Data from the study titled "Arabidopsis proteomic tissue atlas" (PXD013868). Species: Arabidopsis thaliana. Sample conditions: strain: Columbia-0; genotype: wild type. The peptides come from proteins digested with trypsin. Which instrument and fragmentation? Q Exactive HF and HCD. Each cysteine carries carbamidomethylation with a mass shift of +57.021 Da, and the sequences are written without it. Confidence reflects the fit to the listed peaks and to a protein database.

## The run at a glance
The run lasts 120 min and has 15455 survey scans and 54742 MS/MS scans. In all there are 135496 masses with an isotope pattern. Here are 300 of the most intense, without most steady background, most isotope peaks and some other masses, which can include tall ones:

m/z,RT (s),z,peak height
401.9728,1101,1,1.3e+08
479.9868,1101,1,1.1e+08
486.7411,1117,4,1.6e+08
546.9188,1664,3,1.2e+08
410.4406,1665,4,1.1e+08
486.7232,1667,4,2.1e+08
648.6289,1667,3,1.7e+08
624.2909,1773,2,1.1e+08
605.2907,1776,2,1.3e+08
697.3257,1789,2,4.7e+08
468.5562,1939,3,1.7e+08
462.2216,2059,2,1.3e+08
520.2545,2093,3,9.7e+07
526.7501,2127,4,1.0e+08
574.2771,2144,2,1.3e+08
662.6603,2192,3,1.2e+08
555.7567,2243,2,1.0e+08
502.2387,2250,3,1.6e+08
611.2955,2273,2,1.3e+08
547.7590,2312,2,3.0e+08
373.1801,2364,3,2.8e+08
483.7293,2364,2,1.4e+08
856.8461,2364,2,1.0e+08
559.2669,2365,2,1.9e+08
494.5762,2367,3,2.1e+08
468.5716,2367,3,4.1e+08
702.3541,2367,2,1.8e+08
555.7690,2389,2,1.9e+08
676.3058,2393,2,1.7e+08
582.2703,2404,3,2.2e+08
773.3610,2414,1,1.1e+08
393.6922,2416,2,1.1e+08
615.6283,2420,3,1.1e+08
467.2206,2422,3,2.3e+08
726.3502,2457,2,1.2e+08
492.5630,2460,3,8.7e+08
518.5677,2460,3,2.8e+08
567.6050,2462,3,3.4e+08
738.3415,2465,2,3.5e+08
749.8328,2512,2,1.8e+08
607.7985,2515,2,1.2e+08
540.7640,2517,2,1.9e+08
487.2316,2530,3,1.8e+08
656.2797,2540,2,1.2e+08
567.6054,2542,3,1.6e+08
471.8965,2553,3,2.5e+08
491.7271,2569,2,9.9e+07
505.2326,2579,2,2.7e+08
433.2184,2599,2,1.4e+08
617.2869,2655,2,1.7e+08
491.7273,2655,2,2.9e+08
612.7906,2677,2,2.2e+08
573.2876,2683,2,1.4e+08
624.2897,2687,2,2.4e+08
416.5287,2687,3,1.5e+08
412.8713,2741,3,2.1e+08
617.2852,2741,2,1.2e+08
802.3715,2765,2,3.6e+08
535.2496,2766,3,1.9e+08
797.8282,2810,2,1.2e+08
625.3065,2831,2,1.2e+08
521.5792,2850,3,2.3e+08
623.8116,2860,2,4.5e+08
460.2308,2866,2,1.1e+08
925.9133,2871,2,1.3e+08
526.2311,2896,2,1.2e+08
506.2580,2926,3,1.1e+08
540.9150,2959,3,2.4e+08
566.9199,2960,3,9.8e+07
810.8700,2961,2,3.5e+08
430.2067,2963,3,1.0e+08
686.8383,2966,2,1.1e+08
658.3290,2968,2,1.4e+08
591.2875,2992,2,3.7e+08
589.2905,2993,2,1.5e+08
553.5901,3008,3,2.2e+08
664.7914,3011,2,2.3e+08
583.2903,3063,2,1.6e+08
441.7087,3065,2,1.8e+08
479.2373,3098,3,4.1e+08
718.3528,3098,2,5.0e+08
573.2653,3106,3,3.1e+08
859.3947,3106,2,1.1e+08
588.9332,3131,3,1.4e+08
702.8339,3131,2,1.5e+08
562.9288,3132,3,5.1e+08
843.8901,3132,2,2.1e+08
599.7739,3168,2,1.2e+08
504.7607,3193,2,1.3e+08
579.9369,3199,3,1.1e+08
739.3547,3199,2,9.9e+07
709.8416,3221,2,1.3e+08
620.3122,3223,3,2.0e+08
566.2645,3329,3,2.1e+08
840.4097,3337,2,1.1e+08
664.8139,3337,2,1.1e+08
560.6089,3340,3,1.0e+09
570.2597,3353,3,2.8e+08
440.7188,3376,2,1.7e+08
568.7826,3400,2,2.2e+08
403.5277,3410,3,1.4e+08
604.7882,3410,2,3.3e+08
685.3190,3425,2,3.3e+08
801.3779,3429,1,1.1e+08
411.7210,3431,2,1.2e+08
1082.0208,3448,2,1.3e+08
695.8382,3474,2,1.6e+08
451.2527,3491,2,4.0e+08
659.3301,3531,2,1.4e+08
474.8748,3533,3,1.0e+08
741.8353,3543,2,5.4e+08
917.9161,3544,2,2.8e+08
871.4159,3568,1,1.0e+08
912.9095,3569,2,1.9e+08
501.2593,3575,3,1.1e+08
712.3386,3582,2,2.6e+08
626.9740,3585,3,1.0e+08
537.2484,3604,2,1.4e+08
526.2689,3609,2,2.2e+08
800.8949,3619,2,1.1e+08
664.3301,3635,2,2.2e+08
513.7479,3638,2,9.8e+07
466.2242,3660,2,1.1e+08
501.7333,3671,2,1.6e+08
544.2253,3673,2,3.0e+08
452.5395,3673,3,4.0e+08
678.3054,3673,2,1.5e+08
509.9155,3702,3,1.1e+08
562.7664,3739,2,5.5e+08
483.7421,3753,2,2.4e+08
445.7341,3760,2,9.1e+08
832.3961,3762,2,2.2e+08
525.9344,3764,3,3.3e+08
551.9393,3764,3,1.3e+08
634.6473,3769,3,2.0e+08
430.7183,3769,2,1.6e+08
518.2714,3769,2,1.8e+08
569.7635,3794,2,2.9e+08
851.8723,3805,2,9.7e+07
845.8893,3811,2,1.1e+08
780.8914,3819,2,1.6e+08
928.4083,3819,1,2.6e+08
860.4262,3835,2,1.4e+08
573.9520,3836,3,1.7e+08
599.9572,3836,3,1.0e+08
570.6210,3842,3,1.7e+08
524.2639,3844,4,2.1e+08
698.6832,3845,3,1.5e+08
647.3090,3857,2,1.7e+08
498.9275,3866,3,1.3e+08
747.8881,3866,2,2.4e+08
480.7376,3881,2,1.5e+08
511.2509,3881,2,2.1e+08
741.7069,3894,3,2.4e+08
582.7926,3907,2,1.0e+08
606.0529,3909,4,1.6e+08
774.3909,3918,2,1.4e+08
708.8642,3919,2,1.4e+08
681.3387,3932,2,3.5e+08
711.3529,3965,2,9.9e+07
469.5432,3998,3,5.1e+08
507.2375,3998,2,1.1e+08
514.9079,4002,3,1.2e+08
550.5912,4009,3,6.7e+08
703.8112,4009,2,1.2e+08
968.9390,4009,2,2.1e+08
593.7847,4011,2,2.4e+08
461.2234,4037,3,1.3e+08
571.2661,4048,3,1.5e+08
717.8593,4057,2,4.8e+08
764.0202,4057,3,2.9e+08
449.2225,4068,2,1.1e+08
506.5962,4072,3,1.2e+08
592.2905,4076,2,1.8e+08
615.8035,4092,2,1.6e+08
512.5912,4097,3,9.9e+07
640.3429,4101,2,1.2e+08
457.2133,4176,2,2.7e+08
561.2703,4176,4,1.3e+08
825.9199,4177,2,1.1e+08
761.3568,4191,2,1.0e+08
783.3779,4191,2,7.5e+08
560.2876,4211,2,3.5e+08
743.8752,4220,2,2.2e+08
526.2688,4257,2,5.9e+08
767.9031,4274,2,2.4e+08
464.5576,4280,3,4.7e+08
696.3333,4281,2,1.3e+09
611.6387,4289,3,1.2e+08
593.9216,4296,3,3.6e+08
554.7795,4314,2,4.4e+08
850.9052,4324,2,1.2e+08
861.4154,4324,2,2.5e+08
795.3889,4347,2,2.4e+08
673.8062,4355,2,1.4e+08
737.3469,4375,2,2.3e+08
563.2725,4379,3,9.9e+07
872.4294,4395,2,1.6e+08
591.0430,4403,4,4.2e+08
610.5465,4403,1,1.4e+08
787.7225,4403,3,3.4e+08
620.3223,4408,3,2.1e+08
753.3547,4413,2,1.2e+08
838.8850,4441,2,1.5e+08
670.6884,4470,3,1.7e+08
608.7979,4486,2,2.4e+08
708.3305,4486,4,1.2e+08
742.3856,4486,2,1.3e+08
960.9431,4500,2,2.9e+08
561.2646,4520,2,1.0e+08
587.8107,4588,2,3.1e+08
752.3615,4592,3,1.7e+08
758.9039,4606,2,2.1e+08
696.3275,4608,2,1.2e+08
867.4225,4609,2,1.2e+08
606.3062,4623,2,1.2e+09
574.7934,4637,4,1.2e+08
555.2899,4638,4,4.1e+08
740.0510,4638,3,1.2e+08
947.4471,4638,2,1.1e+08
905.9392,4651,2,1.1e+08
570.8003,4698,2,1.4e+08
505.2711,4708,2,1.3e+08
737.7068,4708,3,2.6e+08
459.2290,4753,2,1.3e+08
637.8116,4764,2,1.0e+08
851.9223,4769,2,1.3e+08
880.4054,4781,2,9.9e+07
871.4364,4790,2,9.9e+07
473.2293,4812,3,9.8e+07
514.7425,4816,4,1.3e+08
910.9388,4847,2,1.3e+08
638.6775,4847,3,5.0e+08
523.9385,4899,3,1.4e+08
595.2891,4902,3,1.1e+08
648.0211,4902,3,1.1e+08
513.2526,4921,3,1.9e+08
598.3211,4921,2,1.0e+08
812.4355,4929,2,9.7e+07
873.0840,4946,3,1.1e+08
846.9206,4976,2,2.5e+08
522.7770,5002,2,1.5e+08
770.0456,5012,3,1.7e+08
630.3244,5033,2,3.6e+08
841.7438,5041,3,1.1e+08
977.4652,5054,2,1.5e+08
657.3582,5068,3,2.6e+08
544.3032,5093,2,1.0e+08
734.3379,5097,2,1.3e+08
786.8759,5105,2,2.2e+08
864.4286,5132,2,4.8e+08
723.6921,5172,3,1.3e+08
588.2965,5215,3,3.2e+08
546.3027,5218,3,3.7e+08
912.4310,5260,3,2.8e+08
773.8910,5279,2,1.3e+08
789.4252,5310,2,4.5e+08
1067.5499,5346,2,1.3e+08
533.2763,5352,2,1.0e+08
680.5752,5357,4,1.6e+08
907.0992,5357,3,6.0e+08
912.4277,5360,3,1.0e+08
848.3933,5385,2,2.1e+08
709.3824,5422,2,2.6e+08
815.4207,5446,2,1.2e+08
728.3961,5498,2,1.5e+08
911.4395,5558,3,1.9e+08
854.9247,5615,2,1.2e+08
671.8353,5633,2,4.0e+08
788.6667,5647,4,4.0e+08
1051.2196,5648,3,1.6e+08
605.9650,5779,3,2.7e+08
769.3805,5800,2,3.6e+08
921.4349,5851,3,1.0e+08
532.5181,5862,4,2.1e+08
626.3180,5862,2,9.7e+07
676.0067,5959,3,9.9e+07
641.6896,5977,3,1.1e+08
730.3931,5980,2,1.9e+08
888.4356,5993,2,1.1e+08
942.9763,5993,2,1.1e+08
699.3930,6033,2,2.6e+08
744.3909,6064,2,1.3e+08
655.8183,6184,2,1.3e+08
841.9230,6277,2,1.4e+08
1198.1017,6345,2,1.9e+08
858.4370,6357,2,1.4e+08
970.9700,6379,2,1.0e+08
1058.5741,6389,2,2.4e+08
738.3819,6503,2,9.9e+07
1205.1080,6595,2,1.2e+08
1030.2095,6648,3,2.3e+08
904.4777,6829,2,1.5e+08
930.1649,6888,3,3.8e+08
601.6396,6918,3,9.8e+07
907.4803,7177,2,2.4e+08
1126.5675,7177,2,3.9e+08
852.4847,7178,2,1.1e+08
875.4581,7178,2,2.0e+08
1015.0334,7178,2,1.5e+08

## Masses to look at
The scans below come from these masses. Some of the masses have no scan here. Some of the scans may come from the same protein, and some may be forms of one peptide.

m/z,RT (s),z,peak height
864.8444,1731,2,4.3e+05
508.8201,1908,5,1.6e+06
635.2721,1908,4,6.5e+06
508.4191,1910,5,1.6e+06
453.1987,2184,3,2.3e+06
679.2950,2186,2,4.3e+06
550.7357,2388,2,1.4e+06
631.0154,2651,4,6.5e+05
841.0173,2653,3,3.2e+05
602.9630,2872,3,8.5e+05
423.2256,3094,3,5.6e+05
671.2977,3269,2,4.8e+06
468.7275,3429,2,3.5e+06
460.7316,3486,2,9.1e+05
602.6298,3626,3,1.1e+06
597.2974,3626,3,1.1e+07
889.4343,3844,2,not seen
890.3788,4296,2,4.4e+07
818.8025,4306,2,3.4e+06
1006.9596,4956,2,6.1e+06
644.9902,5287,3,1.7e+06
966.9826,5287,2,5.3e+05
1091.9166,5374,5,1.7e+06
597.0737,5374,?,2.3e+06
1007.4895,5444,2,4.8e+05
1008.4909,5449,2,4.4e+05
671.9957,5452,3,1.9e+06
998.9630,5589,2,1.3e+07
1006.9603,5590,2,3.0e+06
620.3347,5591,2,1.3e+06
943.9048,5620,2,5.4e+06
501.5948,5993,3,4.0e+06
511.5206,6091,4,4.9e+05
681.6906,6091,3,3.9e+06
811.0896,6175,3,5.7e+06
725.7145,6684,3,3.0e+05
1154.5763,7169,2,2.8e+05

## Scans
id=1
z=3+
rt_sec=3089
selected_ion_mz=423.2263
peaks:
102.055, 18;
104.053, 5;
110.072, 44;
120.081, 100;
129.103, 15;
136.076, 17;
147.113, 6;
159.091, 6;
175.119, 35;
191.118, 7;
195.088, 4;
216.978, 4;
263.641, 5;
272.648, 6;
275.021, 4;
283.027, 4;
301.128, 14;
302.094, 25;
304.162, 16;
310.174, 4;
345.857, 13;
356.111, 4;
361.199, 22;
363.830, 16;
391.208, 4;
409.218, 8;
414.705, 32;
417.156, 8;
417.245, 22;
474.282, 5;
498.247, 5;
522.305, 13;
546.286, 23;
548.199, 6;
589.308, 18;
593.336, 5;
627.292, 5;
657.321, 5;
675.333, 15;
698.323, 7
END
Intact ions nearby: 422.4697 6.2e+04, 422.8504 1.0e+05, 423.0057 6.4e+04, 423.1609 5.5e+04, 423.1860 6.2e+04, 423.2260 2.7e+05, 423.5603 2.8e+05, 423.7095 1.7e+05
Best candidate: IHSALAEEIER
ID confidence: almost certain
Competing matches: nothing close
Source protein: Protein phosphatase 2C 7 (HAB2, Q9LNP9)
Peak labels: 175.119 y1, 304.162 y2, 417.245 y3, 546.286 y4, 675.333 y5, 409.218 b4, 522.305 b5, 593.336 b6, 657.321 y5-18, 391.208 b4-18, 102.055 imm. E, 110.072 imm. H

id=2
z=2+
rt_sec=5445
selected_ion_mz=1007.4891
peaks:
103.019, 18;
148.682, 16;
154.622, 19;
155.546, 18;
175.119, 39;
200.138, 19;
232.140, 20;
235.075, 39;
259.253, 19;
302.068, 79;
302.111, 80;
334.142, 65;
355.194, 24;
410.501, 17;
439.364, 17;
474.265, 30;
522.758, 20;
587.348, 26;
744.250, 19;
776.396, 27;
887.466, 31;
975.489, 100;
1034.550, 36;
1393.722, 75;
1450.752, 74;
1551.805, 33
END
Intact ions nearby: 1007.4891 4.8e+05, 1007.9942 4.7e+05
Best candidate: M(+15.99)SVETGPYVFHYIIEGR
ID confidence: almost certain
Competing matches: nothing close
Source protein: 25.3 kDa vesicle transport protein SEC22-1 (SEC221, Q94AU2)
Peak labels: 175.119 y1, 232.140 y2, 474.265 y4, 587.348 y5, 887.466 y7, 1034.550 y8, 1393.722 y11, 1450.752 y12, 1551.805 y13, 776.396 y13^2, 235.075 b2, 334.142 b3, 975.489 parent-64^2

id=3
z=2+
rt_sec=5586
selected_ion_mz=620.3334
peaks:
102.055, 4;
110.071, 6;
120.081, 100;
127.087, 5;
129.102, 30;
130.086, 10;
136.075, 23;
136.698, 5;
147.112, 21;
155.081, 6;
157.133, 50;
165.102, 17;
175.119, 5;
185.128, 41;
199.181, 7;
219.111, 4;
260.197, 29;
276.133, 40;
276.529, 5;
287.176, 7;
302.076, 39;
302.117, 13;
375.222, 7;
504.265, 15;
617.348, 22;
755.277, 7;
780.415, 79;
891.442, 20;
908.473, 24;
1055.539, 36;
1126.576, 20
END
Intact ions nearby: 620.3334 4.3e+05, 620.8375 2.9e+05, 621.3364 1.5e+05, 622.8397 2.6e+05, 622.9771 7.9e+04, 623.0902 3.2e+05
Best candidate: LAFQYLEDLK
ID confidence: almost certain
Competing matches: nothing close
Source protein: 25.3 kDa vesicle transport protein SEC22-1 (SEC221, Q94AU2)
Peak labels: 147.112 y1, 260.197 y2, 375.222 y3, 504.265 y4, 617.348 y5, 780.415 y6, 908.473 y7, 1055.539 y8, 1126.576 y9, 185.128 b2, 129.102 y1-18, 130.086 y1-17, 891.442 y7-17, 157.133 a2, 219.111 internal-AF, 276.133 internal-FQ, 102.055 imm. E, 120.081 imm. F, 136.075 imm. Y

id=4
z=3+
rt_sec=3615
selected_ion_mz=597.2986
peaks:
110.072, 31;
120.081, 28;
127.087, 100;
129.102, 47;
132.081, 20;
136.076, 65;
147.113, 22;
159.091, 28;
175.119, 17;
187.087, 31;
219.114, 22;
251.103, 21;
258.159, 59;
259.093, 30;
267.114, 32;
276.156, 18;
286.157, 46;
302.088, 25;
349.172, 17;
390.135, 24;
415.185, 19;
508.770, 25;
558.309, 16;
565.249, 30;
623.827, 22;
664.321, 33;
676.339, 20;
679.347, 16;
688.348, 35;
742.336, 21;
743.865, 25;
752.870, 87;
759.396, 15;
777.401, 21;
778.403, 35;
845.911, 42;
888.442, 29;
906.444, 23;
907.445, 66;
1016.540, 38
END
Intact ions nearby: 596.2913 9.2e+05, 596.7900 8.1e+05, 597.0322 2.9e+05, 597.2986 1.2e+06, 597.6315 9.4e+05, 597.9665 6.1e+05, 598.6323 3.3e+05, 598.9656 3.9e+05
Best candidate: VWEEMVKENQLQEK
ID confidence: almost certain
Competing matches: nothing close
Source protein: 3-oxo-Delta(4,5)-steroid 5-beta-reductase (VEP1, Q9STX2)
Peak labels: 147.113 y1, 276.156 y2, 759.396 y6, 888.442 y7, 1016.540 y8, 508.770 y8^2, 558.309 y9^2, 623.827 y10^2, 688.348 y11^2, 752.870 y12^2, 845.911 y13^2, 286.157 b2, 129.102 y1-18, 679.347 y11-18^2, 743.865 y12-18^2, 258.159 a2, 259.093 internal-EE, 390.135 internal-EEM, 159.091 imm. W

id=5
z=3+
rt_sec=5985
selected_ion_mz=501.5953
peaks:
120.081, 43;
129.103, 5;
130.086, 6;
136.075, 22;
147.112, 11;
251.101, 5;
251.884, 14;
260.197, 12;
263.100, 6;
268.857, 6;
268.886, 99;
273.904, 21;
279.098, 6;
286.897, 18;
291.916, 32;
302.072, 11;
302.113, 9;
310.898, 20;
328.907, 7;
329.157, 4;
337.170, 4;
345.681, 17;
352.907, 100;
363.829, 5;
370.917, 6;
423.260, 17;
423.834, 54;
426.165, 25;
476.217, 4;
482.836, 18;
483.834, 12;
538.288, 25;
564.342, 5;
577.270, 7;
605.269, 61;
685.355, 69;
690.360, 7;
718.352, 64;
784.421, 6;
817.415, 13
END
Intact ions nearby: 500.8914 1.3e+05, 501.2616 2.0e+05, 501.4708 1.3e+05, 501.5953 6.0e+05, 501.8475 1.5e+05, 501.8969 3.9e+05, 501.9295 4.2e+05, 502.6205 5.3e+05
Best candidate: GDRFELVFDYLK at M+1
ID confidence: almost certain
Competing matches: nothing close
Source protein: Folylpolyglutamate synthase (FPGS1, F4K2A1)
Peak labels: 147.112 y1, 260.197 y2, 423.260 y3, 538.288 y4, 685.355 y5, 784.421 y6, 329.157 b3, 476.217 b4, 605.269 b5, 718.352 b6, 817.415 b7, 129.103 y1-18, 130.086 y1-17, 577.270 a5, 690.360 a6, 251.101 internal-DY-28, 263.100 internal-FD, 279.098 internal-DY, 426.165 internal-FDY, 120.081 imm. F, 136.075 imm. Y

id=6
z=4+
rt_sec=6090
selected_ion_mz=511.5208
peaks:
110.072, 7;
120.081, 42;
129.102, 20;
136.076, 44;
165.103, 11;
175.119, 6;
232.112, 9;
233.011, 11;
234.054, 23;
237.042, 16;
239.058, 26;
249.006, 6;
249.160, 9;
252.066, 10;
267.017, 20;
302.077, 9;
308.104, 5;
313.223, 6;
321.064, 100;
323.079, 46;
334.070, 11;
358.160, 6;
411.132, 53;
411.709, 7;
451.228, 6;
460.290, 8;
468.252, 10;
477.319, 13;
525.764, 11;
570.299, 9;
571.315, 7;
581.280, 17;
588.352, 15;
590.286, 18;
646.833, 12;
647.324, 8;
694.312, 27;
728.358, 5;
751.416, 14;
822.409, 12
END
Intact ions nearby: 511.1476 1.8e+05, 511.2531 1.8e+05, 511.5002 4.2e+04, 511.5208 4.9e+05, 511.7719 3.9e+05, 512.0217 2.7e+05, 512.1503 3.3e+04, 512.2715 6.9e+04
Best candidate: KLAFQYLEDLKNEFER
ID confidence: almost certain
Competing matches: nothing close
Source protein: 25.3 kDa vesicle transport protein SEC22-1 (SEC221, Q94AU2)
Peak labels: 175.119 y1, 451.228 y3, 694.312 y5, 822.409 y6, 411.709 y6^2, 468.252 y7^2, 525.764 y8^2, 590.286 y9^2, 646.833 y10^2, 728.358 y11^2, 313.223 b3, 460.290 b4, 588.352 b5, 751.416 b6, 581.280 y9-18^2, 358.160 internal-LED, 120.081 imm. F, 136.076 imm. Y

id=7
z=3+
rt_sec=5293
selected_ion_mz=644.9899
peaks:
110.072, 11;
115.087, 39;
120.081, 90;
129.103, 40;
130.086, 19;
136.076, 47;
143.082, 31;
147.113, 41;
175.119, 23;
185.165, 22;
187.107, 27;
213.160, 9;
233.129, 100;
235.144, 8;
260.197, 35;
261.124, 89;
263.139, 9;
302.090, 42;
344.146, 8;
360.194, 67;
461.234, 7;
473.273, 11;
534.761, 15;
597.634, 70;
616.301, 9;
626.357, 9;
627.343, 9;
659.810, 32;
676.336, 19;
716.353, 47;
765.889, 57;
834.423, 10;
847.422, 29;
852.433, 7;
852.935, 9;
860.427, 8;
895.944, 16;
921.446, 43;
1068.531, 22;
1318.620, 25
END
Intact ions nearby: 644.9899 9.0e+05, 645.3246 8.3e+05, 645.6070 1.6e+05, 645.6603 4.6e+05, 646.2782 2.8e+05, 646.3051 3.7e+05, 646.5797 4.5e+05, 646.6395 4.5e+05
Best candidate: AAPYVLSYFSDSKDELK
ID confidence: almost certain
Competing matches: nothing close
Source protein: Mitochondrial import receptor subunit TOM6 homolog (TOM6, Q9XIA7)
Peak labels: 147.113 y1, 260.197 y2, 360.194 y6^2, 834.423 y7, 921.446 y8, 461.234 y8^2, 1068.531 y9, 534.761 y9^2, 616.301 y10^2, 1318.620 y11, 659.810 y11^2, 716.353 y12^2, 765.889 y13^2, 847.422 y14^2, 895.944 y15^2, 597.634 y15^3, 143.082 b2, 129.103 y1-18, 130.086 y1-17, 115.087 a2, 185.165 internal-VL-28, 213.160 internal-VL, 233.129 internal-PY-28, 235.144 internal-YV-28, 261.124 internal-PY, 263.139 internal-YV, 473.273 internal-PYVL, 120.081 imm. F, 136.076 imm. Y

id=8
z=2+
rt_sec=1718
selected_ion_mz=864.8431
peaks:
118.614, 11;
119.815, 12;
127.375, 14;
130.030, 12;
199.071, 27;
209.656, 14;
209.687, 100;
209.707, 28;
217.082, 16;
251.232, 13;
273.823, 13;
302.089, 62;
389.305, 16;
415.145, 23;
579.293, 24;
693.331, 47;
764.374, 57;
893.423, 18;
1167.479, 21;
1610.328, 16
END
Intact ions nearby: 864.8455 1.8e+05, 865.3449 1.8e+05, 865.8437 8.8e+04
Best candidate: ESESENCEANGSM(+15.99)LR
ID confidence: highly likely
Competing matches: nothing close
Source protein: 3-oxo-Delta(4,5)-steroid 5-beta-reductase (VEP1, Q9STX2)
Peak labels: 579.293 y5, 693.331 y6, 764.374 y7, 893.423 y8, 1167.479 y10, 217.082 b2, 199.071 b2-18, 415.145 b4-18

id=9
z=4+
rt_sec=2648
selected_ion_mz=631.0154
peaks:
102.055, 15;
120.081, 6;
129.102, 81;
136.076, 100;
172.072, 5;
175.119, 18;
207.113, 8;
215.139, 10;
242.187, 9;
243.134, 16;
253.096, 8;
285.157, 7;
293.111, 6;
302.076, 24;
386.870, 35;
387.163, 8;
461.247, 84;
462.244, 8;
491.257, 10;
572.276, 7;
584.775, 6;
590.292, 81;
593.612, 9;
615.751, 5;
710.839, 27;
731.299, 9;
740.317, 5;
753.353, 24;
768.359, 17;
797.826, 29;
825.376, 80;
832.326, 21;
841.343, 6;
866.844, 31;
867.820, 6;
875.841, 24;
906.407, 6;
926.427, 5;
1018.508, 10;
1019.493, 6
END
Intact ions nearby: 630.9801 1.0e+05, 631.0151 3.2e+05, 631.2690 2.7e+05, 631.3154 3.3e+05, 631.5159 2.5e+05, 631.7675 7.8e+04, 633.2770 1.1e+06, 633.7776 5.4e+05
Best candidate: (-17.03)-QQFFEHHHSSSGSDSSYEGQTR
ID confidence: highly likely
Competing matches: nothing close
Source protein: hypothetical protein (AT9943_LOCUS5701, A0A7G2E6S2)
Peak labels: 175.119 y1, 461.247 y4, 590.292 y5, 753.353 y6, 387.163 b3, 740.317 b13^2, 797.826 b14^2, 841.343 b15^2, 572.276 y5-18, 615.751 b10-18^2, 731.299 b13-18^2, 832.326 b15-18^2, 875.841 b16-18^2, 102.055 imm. E, 120.081 imm. F, 136.076 imm. Y

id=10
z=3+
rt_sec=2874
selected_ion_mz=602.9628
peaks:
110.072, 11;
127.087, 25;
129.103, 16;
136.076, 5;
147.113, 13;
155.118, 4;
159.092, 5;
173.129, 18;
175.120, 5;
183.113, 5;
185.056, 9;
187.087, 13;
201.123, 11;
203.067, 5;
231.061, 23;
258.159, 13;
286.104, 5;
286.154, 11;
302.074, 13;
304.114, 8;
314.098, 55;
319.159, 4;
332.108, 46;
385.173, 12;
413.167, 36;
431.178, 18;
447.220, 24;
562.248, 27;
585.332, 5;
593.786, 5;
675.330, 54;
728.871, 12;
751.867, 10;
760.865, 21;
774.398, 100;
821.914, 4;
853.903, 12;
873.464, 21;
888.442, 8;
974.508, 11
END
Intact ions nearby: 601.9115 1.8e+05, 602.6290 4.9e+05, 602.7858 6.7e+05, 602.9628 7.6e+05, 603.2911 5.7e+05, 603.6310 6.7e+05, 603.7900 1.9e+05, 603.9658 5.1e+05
Best candidate: VWEEM(+15.99)VKENQLQEK at M+1
ID confidence: more likely than not
Competing matches: nothing close
Source protein: 3-oxo-Delta(4,5)-steroid 5-beta-reductase (VEP1, Q9STX2), if the peptide is right
Peak labels: 147.113 y1, 888.442 y7, 760.865 y12^2, 853.903 y13^2, 286.154 b2, 129.103 y1-18, 728.871 y12-64^2, 751.867 y12-18^2, 258.159 a2, 159.092 imm. W

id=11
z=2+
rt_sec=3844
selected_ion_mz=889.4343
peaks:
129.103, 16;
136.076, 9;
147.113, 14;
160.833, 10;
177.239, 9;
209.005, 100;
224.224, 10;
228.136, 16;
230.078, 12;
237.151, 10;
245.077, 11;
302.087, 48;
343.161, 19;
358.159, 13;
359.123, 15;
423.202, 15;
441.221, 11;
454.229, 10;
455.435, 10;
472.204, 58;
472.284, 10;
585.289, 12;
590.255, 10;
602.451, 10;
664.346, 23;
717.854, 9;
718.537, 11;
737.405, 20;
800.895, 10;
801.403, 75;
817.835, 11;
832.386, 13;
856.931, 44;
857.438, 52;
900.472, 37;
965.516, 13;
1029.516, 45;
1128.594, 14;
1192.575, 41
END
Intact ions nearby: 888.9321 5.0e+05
Best candidate: LNDELYEVHQIM(+15.99)TR at M+1
ID confidence: almost certain
Competing matches: nothing close
Source protein: 25.3 kDa vesicle transport protein SEC22-1 (SEC221, Q94AU2)
Peak labels: 423.202 y3, 664.346 y5, 801.403 y6, 900.472 y7, 1029.516 y8, 1192.575 y9, 717.854 y11^2, 832.386 y13^2, 228.136 b2, 343.161 b3, 472.204 b4, 585.289 b5, 737.405 y6-64, 965.516 y8-64, 856.931 parent-64^2, 230.078 internal-ND, 245.077 internal-DE, 358.159 internal-DEL, 136.076 imm. Y, 857.438 parent-64^2 13C

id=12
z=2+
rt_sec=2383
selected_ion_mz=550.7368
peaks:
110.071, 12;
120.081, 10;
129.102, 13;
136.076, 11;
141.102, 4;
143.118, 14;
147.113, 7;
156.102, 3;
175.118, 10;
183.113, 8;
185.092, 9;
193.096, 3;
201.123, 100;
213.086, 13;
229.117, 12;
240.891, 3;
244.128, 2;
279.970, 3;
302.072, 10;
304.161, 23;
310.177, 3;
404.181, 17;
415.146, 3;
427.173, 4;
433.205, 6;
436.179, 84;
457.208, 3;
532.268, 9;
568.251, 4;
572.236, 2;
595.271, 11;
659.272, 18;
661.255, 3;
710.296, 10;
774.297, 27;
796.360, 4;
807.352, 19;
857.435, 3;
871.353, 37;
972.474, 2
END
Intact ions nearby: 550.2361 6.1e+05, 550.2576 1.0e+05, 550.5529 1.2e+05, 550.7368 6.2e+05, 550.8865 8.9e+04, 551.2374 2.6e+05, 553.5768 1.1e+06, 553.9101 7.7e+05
Best candidate: DLPDSDM(+15.99)YK at M+1
ID confidence: almost certain
Competing matches: nothing close
Source protein: 25.3 kDa vesicle transport protein SEC22-1 (SEC221, Q94AU2)
Peak labels: 147.113 y1, 310.177 y2, 457.208 y3, 572.236 y4, 659.272 y5, 774.297 y6, 871.353 y7, 436.179 y7^2, 229.117 b2, 129.102 y1-18, 595.271 y5-64, 710.296 y6-64, 807.352 y7-64, 404.181 y7-64^2, 427.173 y7-18^2, 201.123 a2, 185.092 internal-PD-28, 213.086 internal-PD, 415.146 internal-PDSD, 136.076 imm. Y

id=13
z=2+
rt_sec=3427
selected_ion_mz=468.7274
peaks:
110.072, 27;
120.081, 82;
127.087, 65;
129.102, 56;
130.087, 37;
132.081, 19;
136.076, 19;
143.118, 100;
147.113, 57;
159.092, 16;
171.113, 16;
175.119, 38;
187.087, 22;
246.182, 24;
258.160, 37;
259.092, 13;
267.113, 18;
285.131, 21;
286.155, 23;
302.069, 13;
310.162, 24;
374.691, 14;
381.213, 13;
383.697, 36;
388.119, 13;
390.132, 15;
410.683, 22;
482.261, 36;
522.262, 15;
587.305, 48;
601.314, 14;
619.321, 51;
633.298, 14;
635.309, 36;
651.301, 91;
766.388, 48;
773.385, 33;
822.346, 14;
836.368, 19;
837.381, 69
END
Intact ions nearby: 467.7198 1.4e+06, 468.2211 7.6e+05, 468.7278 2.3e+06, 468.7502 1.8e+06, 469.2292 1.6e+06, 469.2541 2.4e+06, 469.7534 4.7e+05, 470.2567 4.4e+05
Best candidate: VWEEM(+15.99)VK
ID confidence: almost certain
Competing matches: nothing close
Source protein: 3-oxo-Delta(4,5)-steroid 5-beta-reductase (VEP1, Q9STX2)
Peak labels: 147.113 y1, 246.182 y2, 522.262 y4, 651.301 y5, 837.381 y6, 286.155 b2, 129.102 y1-18, 130.087 y1-17, 587.305 y5-64, 773.385 y6-64, 410.683 y6-17^2, 258.160 a2, 159.092 imm. W

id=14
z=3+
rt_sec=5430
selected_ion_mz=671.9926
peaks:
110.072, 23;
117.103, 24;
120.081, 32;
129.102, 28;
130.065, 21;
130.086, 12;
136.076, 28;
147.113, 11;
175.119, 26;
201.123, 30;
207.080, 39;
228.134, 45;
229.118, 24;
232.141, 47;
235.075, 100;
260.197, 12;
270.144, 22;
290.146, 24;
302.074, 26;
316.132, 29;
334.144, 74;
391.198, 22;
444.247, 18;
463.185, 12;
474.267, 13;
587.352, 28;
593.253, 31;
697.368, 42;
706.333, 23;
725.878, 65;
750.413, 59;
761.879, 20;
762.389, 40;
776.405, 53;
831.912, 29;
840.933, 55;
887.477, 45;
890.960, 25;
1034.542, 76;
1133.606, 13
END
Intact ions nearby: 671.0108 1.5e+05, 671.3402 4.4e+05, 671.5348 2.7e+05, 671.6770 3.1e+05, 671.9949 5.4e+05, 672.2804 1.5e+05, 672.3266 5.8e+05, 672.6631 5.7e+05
Same neutral mass as scan 2, at another charge and at about the same time. The peaks in common include that scan's b3, y1, y2, y4, y5, y7, y8 and y13^2.
Best candidate: M(+15.99)SVETGPYVFHYIIEGR
ID confidence: highly likely
Competing matches: nothing close
Source protein: 25.3 kDa vesicle transport protein SEC22-1 (SEC221, Q94AU2)
Peak labels: 175.119 y1, 232.141 y2, 474.267 y4, 587.352 y5, 750.413 y6, 887.477 y7, 1034.542 y8, 1133.606 y9, 697.368 y11^2, 725.878 y12^2, 776.405 y13^2, 235.075 b2, 334.144 b3, 463.185 b4, 831.912 y14-18^2, 270.144 b3-64, 316.132 b3-18, 207.080 a2, 201.123 internal-VE-28, 229.118 internal-VE, 110.072 imm. H, 120.081 imm. F, 136.076 imm. Y

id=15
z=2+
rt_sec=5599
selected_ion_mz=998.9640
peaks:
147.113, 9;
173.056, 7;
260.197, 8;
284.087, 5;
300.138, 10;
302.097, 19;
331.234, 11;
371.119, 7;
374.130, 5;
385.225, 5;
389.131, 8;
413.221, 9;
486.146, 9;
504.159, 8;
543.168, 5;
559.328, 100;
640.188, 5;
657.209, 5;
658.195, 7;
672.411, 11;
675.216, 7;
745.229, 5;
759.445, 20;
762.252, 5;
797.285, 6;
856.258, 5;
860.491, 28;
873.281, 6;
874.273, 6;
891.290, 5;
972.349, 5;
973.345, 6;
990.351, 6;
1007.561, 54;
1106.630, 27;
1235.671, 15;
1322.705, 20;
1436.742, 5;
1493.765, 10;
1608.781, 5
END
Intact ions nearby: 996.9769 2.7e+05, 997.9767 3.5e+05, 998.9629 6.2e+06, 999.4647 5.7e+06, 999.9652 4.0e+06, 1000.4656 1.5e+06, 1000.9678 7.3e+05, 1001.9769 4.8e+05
Best candidate: DGESDGNSEVFTSLPMAIK
ID confidence: almost certain
Competing matches: nothing close
Source protein: Folylpolyglutamate synthase (FPGS1, F4K2A1)
Peak labels: 147.113 y1, 260.197 y2, 331.234 y3, 559.328 y5, 672.411 y6, 759.445 y7, 860.491 y8, 1007.561 y9, 1106.630 y10, 1235.671 y11, 1322.705 y12, 1436.742 y13, 1493.765 y14, 1608.781 y15, 173.056 b2, 302.097 b3, 389.131 b4, 504.159 b5, 675.216 b7, 762.252 b8, 891.290 b9, 284.087 b3-18, 371.119 b4-18, 486.146 b5-18, 543.168 b6-18, 657.209 b7-18, 658.195 b7-17, 745.229 b8-17, 873.281 b9-18, 874.273 b9-17, 972.349 b10-18, 973.345 b10-17, 300.138 internal-PMA, 374.130 internal-SDGN, 413.221 internal-LPMA

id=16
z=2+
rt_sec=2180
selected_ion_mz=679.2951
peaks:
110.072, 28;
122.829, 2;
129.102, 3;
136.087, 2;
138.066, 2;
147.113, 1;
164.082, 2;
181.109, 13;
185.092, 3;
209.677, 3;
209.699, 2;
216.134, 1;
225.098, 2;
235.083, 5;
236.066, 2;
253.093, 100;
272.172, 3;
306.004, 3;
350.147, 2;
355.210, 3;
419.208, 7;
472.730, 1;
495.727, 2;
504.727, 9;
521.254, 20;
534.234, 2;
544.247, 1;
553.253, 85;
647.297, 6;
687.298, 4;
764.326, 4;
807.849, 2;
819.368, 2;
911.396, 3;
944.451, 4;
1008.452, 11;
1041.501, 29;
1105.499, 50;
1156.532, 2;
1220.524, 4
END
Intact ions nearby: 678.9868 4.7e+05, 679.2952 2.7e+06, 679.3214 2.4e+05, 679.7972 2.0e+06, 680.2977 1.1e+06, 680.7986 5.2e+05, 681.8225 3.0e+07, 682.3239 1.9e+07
Best candidate: HDPPFTEDM(+15.99)PR
ID confidence: almost certain
Competing matches: nothing close
Source protein: 3-oxo-Delta(4,5)-steroid 5-beta-reductase (VEP1, Q9STX2)
Peak labels: 272.172 y2, 419.208 y3, 534.234 y4, 764.326 y6, 911.396 y7, 1008.452 y8, 504.727 y8^2, 1105.499 y9, 553.253 y9^2, 1220.524 y10, 253.093 b2, 350.147 b3, 355.210 y3-64, 944.451 y8-64, 472.730 y8-64^2, 495.727 y8-18^2, 1041.501 y9-64, 521.254 y9-64^2, 544.247 y9-18^2, 1156.532 y10-64, 235.083 b2-18, 225.098 a2, 647.297 parent-64^2, 687.298 internal-PPFTED, 110.072 imm. H

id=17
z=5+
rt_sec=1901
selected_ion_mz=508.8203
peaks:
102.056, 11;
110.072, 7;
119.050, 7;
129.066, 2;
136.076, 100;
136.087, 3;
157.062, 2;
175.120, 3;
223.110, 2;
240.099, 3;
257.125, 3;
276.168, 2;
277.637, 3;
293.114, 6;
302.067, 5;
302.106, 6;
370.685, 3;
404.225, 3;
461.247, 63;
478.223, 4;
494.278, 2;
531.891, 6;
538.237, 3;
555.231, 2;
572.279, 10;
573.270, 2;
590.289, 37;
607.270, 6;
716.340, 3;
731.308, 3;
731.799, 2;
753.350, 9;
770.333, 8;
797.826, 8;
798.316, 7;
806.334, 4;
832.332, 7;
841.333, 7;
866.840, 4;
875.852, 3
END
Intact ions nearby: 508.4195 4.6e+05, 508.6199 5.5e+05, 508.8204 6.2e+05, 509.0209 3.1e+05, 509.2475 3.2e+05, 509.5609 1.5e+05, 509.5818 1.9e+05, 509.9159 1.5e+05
Best candidate: QQFFEHHHSSSGSDSSYEGQTR at M+2
ID confidence: highly likely
Competing matches: nothing close
Source protein: hypothetical protein (AT9943_LOCUS5701, A0A7G2E6S2)
Peak labels: 175.120 y1, 276.168 y2, 404.225 y3, 461.247 y4, 590.289 y5, 753.350 y6, 257.125 b2, 806.334 b14^2, 572.279 y5-18, 240.099 b2-17, 797.826 b14-17^2, 841.333 b15-17^2, 293.114 internal-YE, 102.056 imm. E, 110.072 imm. H, 136.076 imm. Y

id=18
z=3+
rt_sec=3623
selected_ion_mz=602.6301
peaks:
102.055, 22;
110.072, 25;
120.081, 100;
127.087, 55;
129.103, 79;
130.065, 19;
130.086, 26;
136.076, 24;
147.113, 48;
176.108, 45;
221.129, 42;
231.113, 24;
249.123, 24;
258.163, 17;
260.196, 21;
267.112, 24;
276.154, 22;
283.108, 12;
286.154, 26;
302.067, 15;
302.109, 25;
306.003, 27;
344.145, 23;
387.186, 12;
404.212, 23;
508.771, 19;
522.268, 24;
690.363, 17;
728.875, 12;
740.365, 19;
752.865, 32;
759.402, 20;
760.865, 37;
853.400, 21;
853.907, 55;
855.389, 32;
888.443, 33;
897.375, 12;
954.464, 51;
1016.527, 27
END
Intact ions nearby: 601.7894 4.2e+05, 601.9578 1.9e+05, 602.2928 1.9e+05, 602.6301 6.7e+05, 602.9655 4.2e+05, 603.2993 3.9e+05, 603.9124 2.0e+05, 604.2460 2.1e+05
Relative to scan 4, this peptide measures about 15.99 Da heavier. The peaks in common include that scan's b2, y1, y2, y6, y7, y8 and y8^2. Moved by the same mass, divided by the ion's charge: that scan's y12^2 to 760.865, y13^2 to 853.907.
Best candidate: VWEEM(+15.99)VKENQLQEK
ID confidence: almost certain
Competing matches: nothing close
Source protein: 3-oxo-Delta(4,5)-steroid 5-beta-reductase (VEP1, Q9STX2)
Peak labels: 147.113 y1, 276.154 y2, 404.212 y3, 759.402 y6, 888.443 y7, 1016.527 y8, 508.771 y8^2, 760.865 y12^2, 853.907 y13^2, 286.154 b2, 129.103 y1-18, 130.086 y1-17, 387.186 y3-17, 258.163 a2, 102.055 imm. E

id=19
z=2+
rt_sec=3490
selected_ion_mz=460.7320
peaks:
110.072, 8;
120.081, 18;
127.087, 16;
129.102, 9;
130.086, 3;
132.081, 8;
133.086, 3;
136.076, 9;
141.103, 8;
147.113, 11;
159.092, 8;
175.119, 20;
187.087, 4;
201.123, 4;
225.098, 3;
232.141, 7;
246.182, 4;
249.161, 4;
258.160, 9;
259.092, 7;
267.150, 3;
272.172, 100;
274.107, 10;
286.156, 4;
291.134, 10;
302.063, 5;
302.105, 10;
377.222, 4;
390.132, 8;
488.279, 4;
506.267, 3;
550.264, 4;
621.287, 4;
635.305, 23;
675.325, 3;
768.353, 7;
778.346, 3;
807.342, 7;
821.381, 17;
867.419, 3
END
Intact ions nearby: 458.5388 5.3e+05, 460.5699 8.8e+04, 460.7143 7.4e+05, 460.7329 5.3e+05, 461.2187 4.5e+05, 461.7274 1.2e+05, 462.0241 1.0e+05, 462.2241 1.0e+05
Compared with scan 13, the neutral mass is about 15.99 Da lighter. The peaks in common include scan 13's b2, y1 and y2. Shifted by that mass: that scan's y4 to 506.267, y5 to 635.305, y6 to 821.381.
Best candidate: VWEEMVK
ID confidence: almost certain
Competing matches: nothing close
Source protein: 3-oxo-Delta(4,5)-steroid 5-beta-reductase (VEP1, Q9STX2)
Peak labels: 147.113 y1, 246.182 y2, 377.222 y3, 506.267 y4, 635.305 y5, 821.381 y6, 286.156 b2, 129.102 y1-18, 130.086 y1-17, 258.160 a2, 390.132 internal-EEM, 159.092 imm. W

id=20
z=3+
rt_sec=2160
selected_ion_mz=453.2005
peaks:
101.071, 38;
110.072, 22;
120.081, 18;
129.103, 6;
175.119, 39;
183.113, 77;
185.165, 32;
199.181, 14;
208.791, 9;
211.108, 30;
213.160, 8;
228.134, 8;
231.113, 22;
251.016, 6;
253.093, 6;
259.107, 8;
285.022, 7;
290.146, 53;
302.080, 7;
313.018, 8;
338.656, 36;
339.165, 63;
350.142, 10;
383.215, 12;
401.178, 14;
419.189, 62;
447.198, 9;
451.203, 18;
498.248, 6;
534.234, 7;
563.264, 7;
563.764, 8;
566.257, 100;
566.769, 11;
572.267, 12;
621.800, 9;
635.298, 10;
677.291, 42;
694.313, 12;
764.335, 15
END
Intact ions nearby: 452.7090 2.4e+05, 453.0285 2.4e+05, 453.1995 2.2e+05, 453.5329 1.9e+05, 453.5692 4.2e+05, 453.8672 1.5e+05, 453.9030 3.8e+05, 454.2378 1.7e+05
Same neutral mass as scan 16, at another charge and at about the same time. The peaks in common include that scan's b2, b3 and y4.
Best candidate: HDPPFTEDM(+15.99)PR
ID confidence: almost certain
Competing matches: nothing close
Source protein: 3-oxo-Delta(4,5)-steroid 5-beta-reductase (VEP1, Q9STX2)
Peak labels: 175.119 y1, 534.234 y4, 253.093 b2, 350.142 b3, 447.198 b4, 259.107 y4-17^2, 110.072 imm. H, 120.081 imm. F

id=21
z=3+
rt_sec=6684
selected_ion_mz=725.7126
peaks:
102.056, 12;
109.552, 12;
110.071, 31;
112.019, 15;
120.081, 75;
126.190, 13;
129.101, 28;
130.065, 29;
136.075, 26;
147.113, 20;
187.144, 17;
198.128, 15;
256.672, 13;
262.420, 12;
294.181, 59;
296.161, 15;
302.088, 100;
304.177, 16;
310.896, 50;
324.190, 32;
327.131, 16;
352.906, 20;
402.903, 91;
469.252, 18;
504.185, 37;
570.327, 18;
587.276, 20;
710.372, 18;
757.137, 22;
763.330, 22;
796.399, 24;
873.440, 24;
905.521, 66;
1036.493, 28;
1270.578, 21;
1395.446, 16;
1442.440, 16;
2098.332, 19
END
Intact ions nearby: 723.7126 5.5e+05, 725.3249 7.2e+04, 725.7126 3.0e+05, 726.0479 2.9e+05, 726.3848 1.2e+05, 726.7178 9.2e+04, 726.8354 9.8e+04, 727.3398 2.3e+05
Best candidate: (-17.03)-QLVLFHALPHYYSLSEFK
ID confidence: almost certain
Competing matches: nothing close
Source protein: Fasciclin-like arabinogalactan protein 7 (FLA7, Q9SJ81)
Peak labels: 147.113 y1, 294.181 y2, 710.372 y6, 873.440 y7, 1036.493 y8, 587.276 y9^2, 796.399 y13^2, 324.190 b3, 905.521 b8, 570.327 b10^2, 129.101 y1-18, 327.131 internal-YY, 469.252 internal-LFHA, 102.056 imm. E, 110.071 imm. H, 120.081 imm. F, 136.075 imm. Y

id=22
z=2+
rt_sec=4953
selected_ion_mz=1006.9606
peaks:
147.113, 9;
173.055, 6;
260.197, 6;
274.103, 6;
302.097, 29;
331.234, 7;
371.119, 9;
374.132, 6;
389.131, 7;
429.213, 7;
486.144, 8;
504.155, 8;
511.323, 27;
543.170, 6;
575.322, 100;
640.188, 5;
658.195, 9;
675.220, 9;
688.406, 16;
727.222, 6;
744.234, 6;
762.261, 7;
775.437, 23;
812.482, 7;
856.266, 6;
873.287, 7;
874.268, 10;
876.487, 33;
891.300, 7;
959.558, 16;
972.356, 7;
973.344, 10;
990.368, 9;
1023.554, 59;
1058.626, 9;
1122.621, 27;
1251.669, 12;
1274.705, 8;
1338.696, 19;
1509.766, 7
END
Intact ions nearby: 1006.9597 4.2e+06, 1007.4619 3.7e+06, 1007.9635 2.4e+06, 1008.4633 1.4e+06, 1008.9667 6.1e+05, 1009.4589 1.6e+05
Compared with scan 15, this peptide measures about 15.99 Da heavier. The peaks in common include scan 15's b4, b5, b7, b8, b9, y1, y2 and y3. Moved by the same mass: scan 15's y5 to 575.322, y6 to 688.406, y7 to 775.437, y8 to 876.487, y9 to 1023.554.
Best candidate: DGESDGNSEVFTSLPM(+15.99)AIK
ID confidence: almost certain
Competing matches: nothing close
Source protein: Folylpolyglutamate synthase (FPGS1, F4K2A1)
Peak labels: 147.113 y1, 260.197 y2, 331.234 y3, 575.322 y5, 688.406 y6, 775.437 y7, 876.487 y8, 1023.554 y9, 1122.621 y10, 1251.669 y11, 1338.696 y12, 1509.766 y14, 173.055 b2, 302.097 b3, 389.131 b4, 504.155 b5, 675.220 b7, 762.261 b8, 891.300 b9, 990.368 b10, 511.323 y5-64, 812.482 y8-64, 959.558 y9-64, 1058.626 y10-64, 1274.705 y12-64, 371.119 b4-18, 486.144 b5-18, 543.170 b6-18, 658.195 b7-17, 873.287 b9-18, 874.268 b9-17, 972.356 b10-18, 973.344 b10-17, 274.103 a3, 374.132 internal-SDGN

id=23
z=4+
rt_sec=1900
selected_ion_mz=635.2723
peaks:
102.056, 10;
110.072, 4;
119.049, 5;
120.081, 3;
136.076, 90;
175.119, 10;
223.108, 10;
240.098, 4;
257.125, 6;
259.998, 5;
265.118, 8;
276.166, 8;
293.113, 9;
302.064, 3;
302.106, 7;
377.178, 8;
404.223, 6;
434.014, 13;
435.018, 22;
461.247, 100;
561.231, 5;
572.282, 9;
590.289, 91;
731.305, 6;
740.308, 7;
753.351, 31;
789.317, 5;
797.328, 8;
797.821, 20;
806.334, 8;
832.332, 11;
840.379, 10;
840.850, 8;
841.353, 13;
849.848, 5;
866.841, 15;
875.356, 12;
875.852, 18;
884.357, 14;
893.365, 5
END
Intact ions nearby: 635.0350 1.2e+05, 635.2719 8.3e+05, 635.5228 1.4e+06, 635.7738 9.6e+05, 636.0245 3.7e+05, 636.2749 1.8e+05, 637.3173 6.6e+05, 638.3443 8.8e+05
Against scan 9, this peptide measures about 17.03 Da heavier. The peaks in common include that scan's y1, y4, y5 and y6. Shifted by that mass, divided by the ion's charge: scan 9's b14^2 to 806.334, b15^2 to 849.848.
Best candidate: QQFFEHHHSSSGSDSSYEGQTR
ID confidence: highly likely
Competing matches: nothing close
Source protein: hypothetical protein (AT9943_LOCUS5701, A0A7G2E6S2)
Peak labels: 175.119 y1, 276.166 y2, 404.223 y3, 461.247 y4, 590.289 y5, 753.351 y6, 377.178 y6^2, 840.379 y7, 257.125 b2, 806.334 b14^2, 849.848 b15^2, 893.365 b16^2, 572.282 y5-18, 240.098 b2-17, 740.308 b13-17^2, 797.328 b14-18^2, 797.821 b14-17^2, 840.850 b15-18^2, 884.357 b16-18^2, 265.118 internal-YE-28, 293.113 internal-YE, 102.056 imm. E, 110.072 imm. H, 120.081 imm. F, 136.076 imm. Y, 841.353 b15-18^2 13C

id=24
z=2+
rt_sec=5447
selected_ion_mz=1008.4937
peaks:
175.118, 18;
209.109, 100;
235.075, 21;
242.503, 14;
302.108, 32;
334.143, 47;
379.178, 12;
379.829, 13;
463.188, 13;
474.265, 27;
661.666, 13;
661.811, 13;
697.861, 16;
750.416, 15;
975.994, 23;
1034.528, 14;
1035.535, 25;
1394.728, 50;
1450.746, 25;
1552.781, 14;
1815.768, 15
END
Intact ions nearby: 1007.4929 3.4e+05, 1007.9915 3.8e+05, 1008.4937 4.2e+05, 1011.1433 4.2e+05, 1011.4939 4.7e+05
Best candidate: M(+15.99)SVETGPYVFHYIIEGR at M+2
ID confidence: almost certain
Competing matches: nothing close
Source protein: 25.3 kDa vesicle transport protein SEC22-1 (SEC221, Q94AU2)
Peak labels: 175.118 y1, 474.265 y4, 750.416 y6, 1034.528 y8, 1450.746 y12, 235.075 b2, 334.143 b3, 463.188 b4, 1035.535 y8 13C

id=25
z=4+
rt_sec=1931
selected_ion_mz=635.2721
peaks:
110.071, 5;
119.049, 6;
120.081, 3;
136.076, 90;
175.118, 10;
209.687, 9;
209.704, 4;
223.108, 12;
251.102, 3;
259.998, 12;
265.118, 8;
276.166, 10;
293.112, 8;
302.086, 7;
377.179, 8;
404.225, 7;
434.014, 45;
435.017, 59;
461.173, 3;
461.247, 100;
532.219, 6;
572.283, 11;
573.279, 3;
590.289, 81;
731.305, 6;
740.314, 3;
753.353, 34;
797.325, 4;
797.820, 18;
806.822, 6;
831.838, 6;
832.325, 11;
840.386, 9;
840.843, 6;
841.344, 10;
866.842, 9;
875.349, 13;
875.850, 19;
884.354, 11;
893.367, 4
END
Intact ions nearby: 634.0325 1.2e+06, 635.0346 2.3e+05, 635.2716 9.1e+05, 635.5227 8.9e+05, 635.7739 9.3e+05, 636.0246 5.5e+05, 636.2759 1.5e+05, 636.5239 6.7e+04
The same precursor as scan 23. Shared peaks include scan 23's y1, y2, y3, y4, y5, y6, y6^2 and y7.
Best candidate: QQFFEHHHSSSGSDSSYEGQTR
ID confidence: highly likely
Competing matches: nothing close
Source protein: hypothetical protein (AT9943_LOCUS5701, A0A7G2E6S2)
Peak labels: 175.118 y1, 276.166 y2, 404.225 y3, 461.247 y4, 590.289 y5, 753.353 y6, 377.179 y6^2, 840.386 y7, 893.367 b16^2, 572.283 y5-18, 740.314 b13-17^2, 797.325 b14-18^2, 797.820 b14-17^2, 840.843 b15-18^2, 841.344 b15-17^2, 884.354 b16-18^2, 223.108 internal-SY-28, 251.102 internal-SY, 265.118 internal-YE-28, 293.112 internal-YE, 110.071 imm. H, 120.081 imm. F, 136.076 imm. Y

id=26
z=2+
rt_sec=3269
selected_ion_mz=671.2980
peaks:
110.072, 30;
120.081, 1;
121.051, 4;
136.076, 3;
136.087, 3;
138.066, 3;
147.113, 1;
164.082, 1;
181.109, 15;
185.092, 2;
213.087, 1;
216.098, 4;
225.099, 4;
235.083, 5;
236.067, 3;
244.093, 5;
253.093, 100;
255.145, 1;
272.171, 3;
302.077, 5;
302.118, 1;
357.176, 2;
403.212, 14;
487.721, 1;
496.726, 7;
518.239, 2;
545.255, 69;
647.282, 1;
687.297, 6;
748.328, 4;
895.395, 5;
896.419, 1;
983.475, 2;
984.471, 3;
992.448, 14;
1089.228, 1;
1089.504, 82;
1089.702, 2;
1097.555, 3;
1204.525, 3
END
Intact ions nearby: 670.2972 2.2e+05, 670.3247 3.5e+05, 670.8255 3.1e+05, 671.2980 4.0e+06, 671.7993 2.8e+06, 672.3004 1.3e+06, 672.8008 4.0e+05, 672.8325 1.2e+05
Compared with scan 16, the neutral mass is about 15.99 Da lighter. The peaks in common include that scan's b2 and y2. Moved by the same mass: that scan's y3 to 403.212, y4 to 518.239, y6 to 748.328, y7 to 895.395, y8 to 992.448.
Best candidate: HDPPFTEDMPR
ID confidence: almost certain
Competing matches: nothing close
Source protein: 3-oxo-Delta(4,5)-steroid 5-beta-reductase (VEP1, Q9STX2)
Peak labels: 272.171 y2, 403.212 y3, 518.239 y4, 647.282 y5, 748.328 y6, 895.395 y7, 992.448 y8, 496.726 y8^2, 1089.504 y9, 545.255 y9^2, 1204.525 y10, 253.093 b2, 255.145 y2-17, 487.721 y8-18^2, 235.083 b2-18, 225.099 a2, 185.092 internal-DP-28, 213.087 internal-DP, 687.297 internal-PPFTED, 110.072 imm. H, 120.081 imm. F

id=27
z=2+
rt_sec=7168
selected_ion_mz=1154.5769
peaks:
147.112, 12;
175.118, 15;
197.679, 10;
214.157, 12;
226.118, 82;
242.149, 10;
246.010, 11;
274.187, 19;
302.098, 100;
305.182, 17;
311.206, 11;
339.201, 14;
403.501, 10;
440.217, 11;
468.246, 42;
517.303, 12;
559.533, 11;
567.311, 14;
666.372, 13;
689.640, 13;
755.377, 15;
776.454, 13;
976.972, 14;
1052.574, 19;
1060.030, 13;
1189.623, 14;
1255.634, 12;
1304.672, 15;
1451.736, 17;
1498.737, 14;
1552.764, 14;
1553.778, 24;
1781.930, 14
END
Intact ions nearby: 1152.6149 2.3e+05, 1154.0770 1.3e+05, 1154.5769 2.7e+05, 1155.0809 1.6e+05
Best candidate: GMPQIEVTFDIDANGITTVSAK at M+1
ID confidence: highly likely
Competing matches: nothing close
Source protein: Heat shock 70 kDa protein 9, mitochondrial (HSP70-9, Q8GUM2)
Peak labels: 147.112 y1, 305.182 y3, 776.454 y8, 1189.623 y12, 1304.672 y13, 1451.736 y14, 1552.764 y15, 1060.030 y20^2, 755.377 b7, 339.201 internal-PQI, 468.246 internal-PQIE, 567.311 internal-PQIEV, 1553.778 y15 13C

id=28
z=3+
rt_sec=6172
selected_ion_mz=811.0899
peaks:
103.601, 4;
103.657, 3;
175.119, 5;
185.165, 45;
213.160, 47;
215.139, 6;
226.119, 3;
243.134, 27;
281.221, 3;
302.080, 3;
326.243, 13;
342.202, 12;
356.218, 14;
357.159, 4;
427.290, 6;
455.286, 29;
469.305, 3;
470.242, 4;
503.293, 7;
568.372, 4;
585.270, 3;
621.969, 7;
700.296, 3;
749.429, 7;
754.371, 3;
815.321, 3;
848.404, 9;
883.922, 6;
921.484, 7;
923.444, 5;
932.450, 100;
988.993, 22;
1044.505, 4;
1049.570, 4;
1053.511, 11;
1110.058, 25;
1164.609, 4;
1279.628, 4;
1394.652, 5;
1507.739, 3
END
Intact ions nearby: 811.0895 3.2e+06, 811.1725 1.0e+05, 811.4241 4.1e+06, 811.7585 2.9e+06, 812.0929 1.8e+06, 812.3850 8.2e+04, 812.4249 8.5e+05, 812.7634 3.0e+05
Best candidate: IVLELPAGMLDDDKGDFVGTAVR
ID confidence: almost certain
Competing matches: nothing close
Source protein: Nudix hydrolase 14, chloroplastic (NUDT14, Q9SZ63)
Peak labels: 175.119 y1, 503.293 y5, 749.429 y7, 921.484 y9, 1049.570 y10, 1164.609 y11, 1279.628 y12, 1394.652 y13, 1507.739 y14, 754.371 y14^2, 848.404 y16^2, 883.922 y17^2, 932.450 y18^2, 988.993 y19^2, 1053.511 y20^2, 1110.058 y21^2, 213.160 b2, 326.243 b3, 455.286 b4, 568.372 b5, 923.444 y18-18^2, 1044.505 y20-18^2, 185.165 a2, 427.290 a4, 215.139 internal-LE-28, 226.119 internal-PAG, 243.134 internal-LE, 342.202 internal-VLE, 356.218 internal-LEL, 357.159 internal-PAGM, 470.242 internal-PAGML, 585.270 internal-PAGMLD

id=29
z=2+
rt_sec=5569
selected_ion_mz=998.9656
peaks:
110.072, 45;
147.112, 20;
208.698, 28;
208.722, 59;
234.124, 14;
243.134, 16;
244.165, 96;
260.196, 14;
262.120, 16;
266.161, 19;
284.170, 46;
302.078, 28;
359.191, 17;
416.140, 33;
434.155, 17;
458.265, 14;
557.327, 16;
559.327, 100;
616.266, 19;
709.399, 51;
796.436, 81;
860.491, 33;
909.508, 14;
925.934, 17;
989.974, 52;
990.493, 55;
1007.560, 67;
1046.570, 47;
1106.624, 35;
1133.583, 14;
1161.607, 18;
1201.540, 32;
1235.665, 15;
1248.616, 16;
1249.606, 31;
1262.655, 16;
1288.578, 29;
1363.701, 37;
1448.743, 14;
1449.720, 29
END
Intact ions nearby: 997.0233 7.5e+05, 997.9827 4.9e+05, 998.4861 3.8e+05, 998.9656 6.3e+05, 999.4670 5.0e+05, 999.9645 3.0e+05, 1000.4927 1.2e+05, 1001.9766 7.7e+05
The same precursor as scan 15. Recurring here: that scan's y1, y2, y5, y8, y9, y10 and y11.
Best candidate: DGESDGNSEVFTSLPMAIK
ID confidence: highly likely
Competing matches: nothing close
Source protein: Folylpolyglutamate synthase (FPGS1, F4K2A1)
Peak labels: 147.112 y1, 260.196 y2, 559.327 y5, 860.491 y8, 1007.560 y9, 1106.624 y10, 1235.665 y11

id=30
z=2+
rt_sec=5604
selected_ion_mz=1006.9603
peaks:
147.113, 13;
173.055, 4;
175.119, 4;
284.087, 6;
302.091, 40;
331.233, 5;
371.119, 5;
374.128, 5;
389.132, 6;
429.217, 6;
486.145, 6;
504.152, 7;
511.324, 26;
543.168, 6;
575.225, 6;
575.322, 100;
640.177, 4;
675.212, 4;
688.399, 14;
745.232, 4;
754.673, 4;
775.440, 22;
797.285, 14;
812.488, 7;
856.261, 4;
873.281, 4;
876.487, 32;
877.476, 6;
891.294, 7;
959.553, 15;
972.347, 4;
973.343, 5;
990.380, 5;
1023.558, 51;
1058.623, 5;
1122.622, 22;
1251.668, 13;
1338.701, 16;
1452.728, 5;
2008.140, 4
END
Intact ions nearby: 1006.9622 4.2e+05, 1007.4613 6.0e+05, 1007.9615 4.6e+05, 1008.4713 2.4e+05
The same precursor as scan 22, but 11 min later. Shared peaks include that scan's y5, y6, y7, y8, y9, y10, y11 and y12.
Best candidate: DGESDGNSEVFTSLPM(+15.99)AIK
ID confidence: almost certain
Competing matches: nothing close
Source protein: Folylpolyglutamate synthase (FPGS1, F4K2A1)
Peak labels: 147.113 y1, 331.233 y3, 575.322 y5, 688.399 y6, 775.440 y7, 876.487 y8, 1023.558 y9, 1122.622 y10, 1251.668 y11, 1338.701 y12, 1452.728 y13, 173.055 b2, 389.132 b4, 504.152 b5, 675.212 b7, 891.294 b9, 990.380 b10, 511.324 y5-64, 812.488 y8-64, 959.553 y9-64, 1058.623 y10-64, 284.087 b3-18, 371.119 b4-18, 486.145 b5-18, 543.168 b6-18, 745.232 b8-17, 873.281 b9-18, 972.347 b10-18, 973.343 b10-17, 374.128 internal-SDGN, 429.217 internal-LPM(+15.99)A

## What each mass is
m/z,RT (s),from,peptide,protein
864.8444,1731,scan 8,ESESENCEANGSM(+15.99)LR,VEP1
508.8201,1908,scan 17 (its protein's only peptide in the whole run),QQFFEHHHSSSGSDSSYEGQTR at M+2,hypothetical protein (A0A7G2E6S2) (rests on one peptide)
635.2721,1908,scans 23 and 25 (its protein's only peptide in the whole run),QQFFEHHHSSSGSDSSYEGQTR,hypothetical protein (A0A7G2E6S2) (rests on one peptide)
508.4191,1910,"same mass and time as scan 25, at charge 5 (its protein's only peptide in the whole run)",QQFFEHHHSSSGSDSSYEGQTR,hypothetical protein (A0A7G2E6S2) (rests on one peptide)
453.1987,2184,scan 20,HDPPFTEDM(+15.99)PR,VEP1
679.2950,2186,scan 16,HDPPFTEDM(+15.99)PR,VEP1
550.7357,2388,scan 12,DLPDSDM(+15.99)YK at M+1,SEC221
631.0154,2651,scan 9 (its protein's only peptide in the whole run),(-17.03)-QQFFEHHHSSSGSDSSYEGQTR,hypothetical protein (A0A7G2E6S2) (rests on one peptide)
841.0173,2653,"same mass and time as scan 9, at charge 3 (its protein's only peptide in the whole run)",(-17.03)-QQFFEHHHSSSGSDSSYEGQTR,hypothetical protein (A0A7G2E6S2) (rests on one peptide)
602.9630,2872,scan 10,VWEEM(+15.99)VKENQLQEK at M+1 (uncertain),"VEP1, if the peptide is right"
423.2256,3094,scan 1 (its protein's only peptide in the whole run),IHSALAEEIER,HAB2 (rests on one peptide)
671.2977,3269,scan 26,HDPPFTEDMPR,VEP1
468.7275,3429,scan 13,VWEEM(+15.99)VK,VEP1
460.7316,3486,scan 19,VWEEMVK,VEP1
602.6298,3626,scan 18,VWEEM(+15.99)VKENQLQEK,VEP1
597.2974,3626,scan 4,VWEEMVKENQLQEK,VEP1
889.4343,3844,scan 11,LNDELYEVHQIM(+15.99)TR at M+1,SEC221
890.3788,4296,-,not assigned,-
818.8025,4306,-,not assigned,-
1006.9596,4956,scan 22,DGESDGNSEVFTSLPM(+15.99)AIK,FPGS1
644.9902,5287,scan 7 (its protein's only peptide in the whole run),AAPYVLSYFSDSKDELK,TOM6 (rests on one peptide)
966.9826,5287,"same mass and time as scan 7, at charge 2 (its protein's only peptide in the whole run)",AAPYVLSYFSDSKDELK,TOM6 (rests on one peptide)
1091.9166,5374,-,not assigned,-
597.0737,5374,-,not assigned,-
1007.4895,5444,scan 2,M(+15.99)SVETGPYVFHYIIEGR,SEC221
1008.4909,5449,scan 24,M(+15.99)SVETGPYVFHYIIEGR at M+2,SEC221
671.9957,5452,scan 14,M(+15.99)SVETGPYVFHYIIEGR,SEC221
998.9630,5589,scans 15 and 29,DGESDGNSEVFTSLPMAIK,FPGS1
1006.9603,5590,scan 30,DGESDGNSEVFTSLPM(+15.99)AIK,FPGS1
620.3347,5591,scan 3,LAFQYLEDLK,SEC221
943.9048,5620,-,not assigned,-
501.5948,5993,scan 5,GDRFELVFDYLK at M+1,FPGS1
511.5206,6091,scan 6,KLAFQYLEDLKNEFER,SEC221
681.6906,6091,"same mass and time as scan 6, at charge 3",KLAFQYLEDLKNEFER,SEC221
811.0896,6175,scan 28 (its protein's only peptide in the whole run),IVLELPAGMLDDDKGDFVGTAVR,NUDT14 (rests on one peptide)
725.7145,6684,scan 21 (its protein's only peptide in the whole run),(-17.03)-QLVLFHALPHYYSLSEFK,FLA7 (rests on one peptide)
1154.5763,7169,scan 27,GMPQIEVTFDIDANGITTVSAK at M+1,HSP70-9

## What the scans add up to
- Scans 2, 3, 6, 11, 12, 14 and 24: 5 peptides of 25.3 kDa vesicle transport protein SEC22-1 (SEC221, Q94AU2). These scans cover residues 25-33, 53-69, 83-98 and 139-152 of its 218 residues.
- Scans 4, 8, 13, 16, 18, 19, 20 and 26: 4 peptides of 3-oxo-Delta(4,5)-steroid 5-beta-reductase (VEP1, Q9STX2). These scans cover residues 110-124, 161-171 and 319-332 of its 388 residues. Scan 10 may belong here too.
- Scans 5, 15, 22, 29 and 30: 2 peptides of Folylpolyglutamate synthase (FPGS1, F4K2A1). These scans cover residues 90-101 and 518-536 of its 571 residues.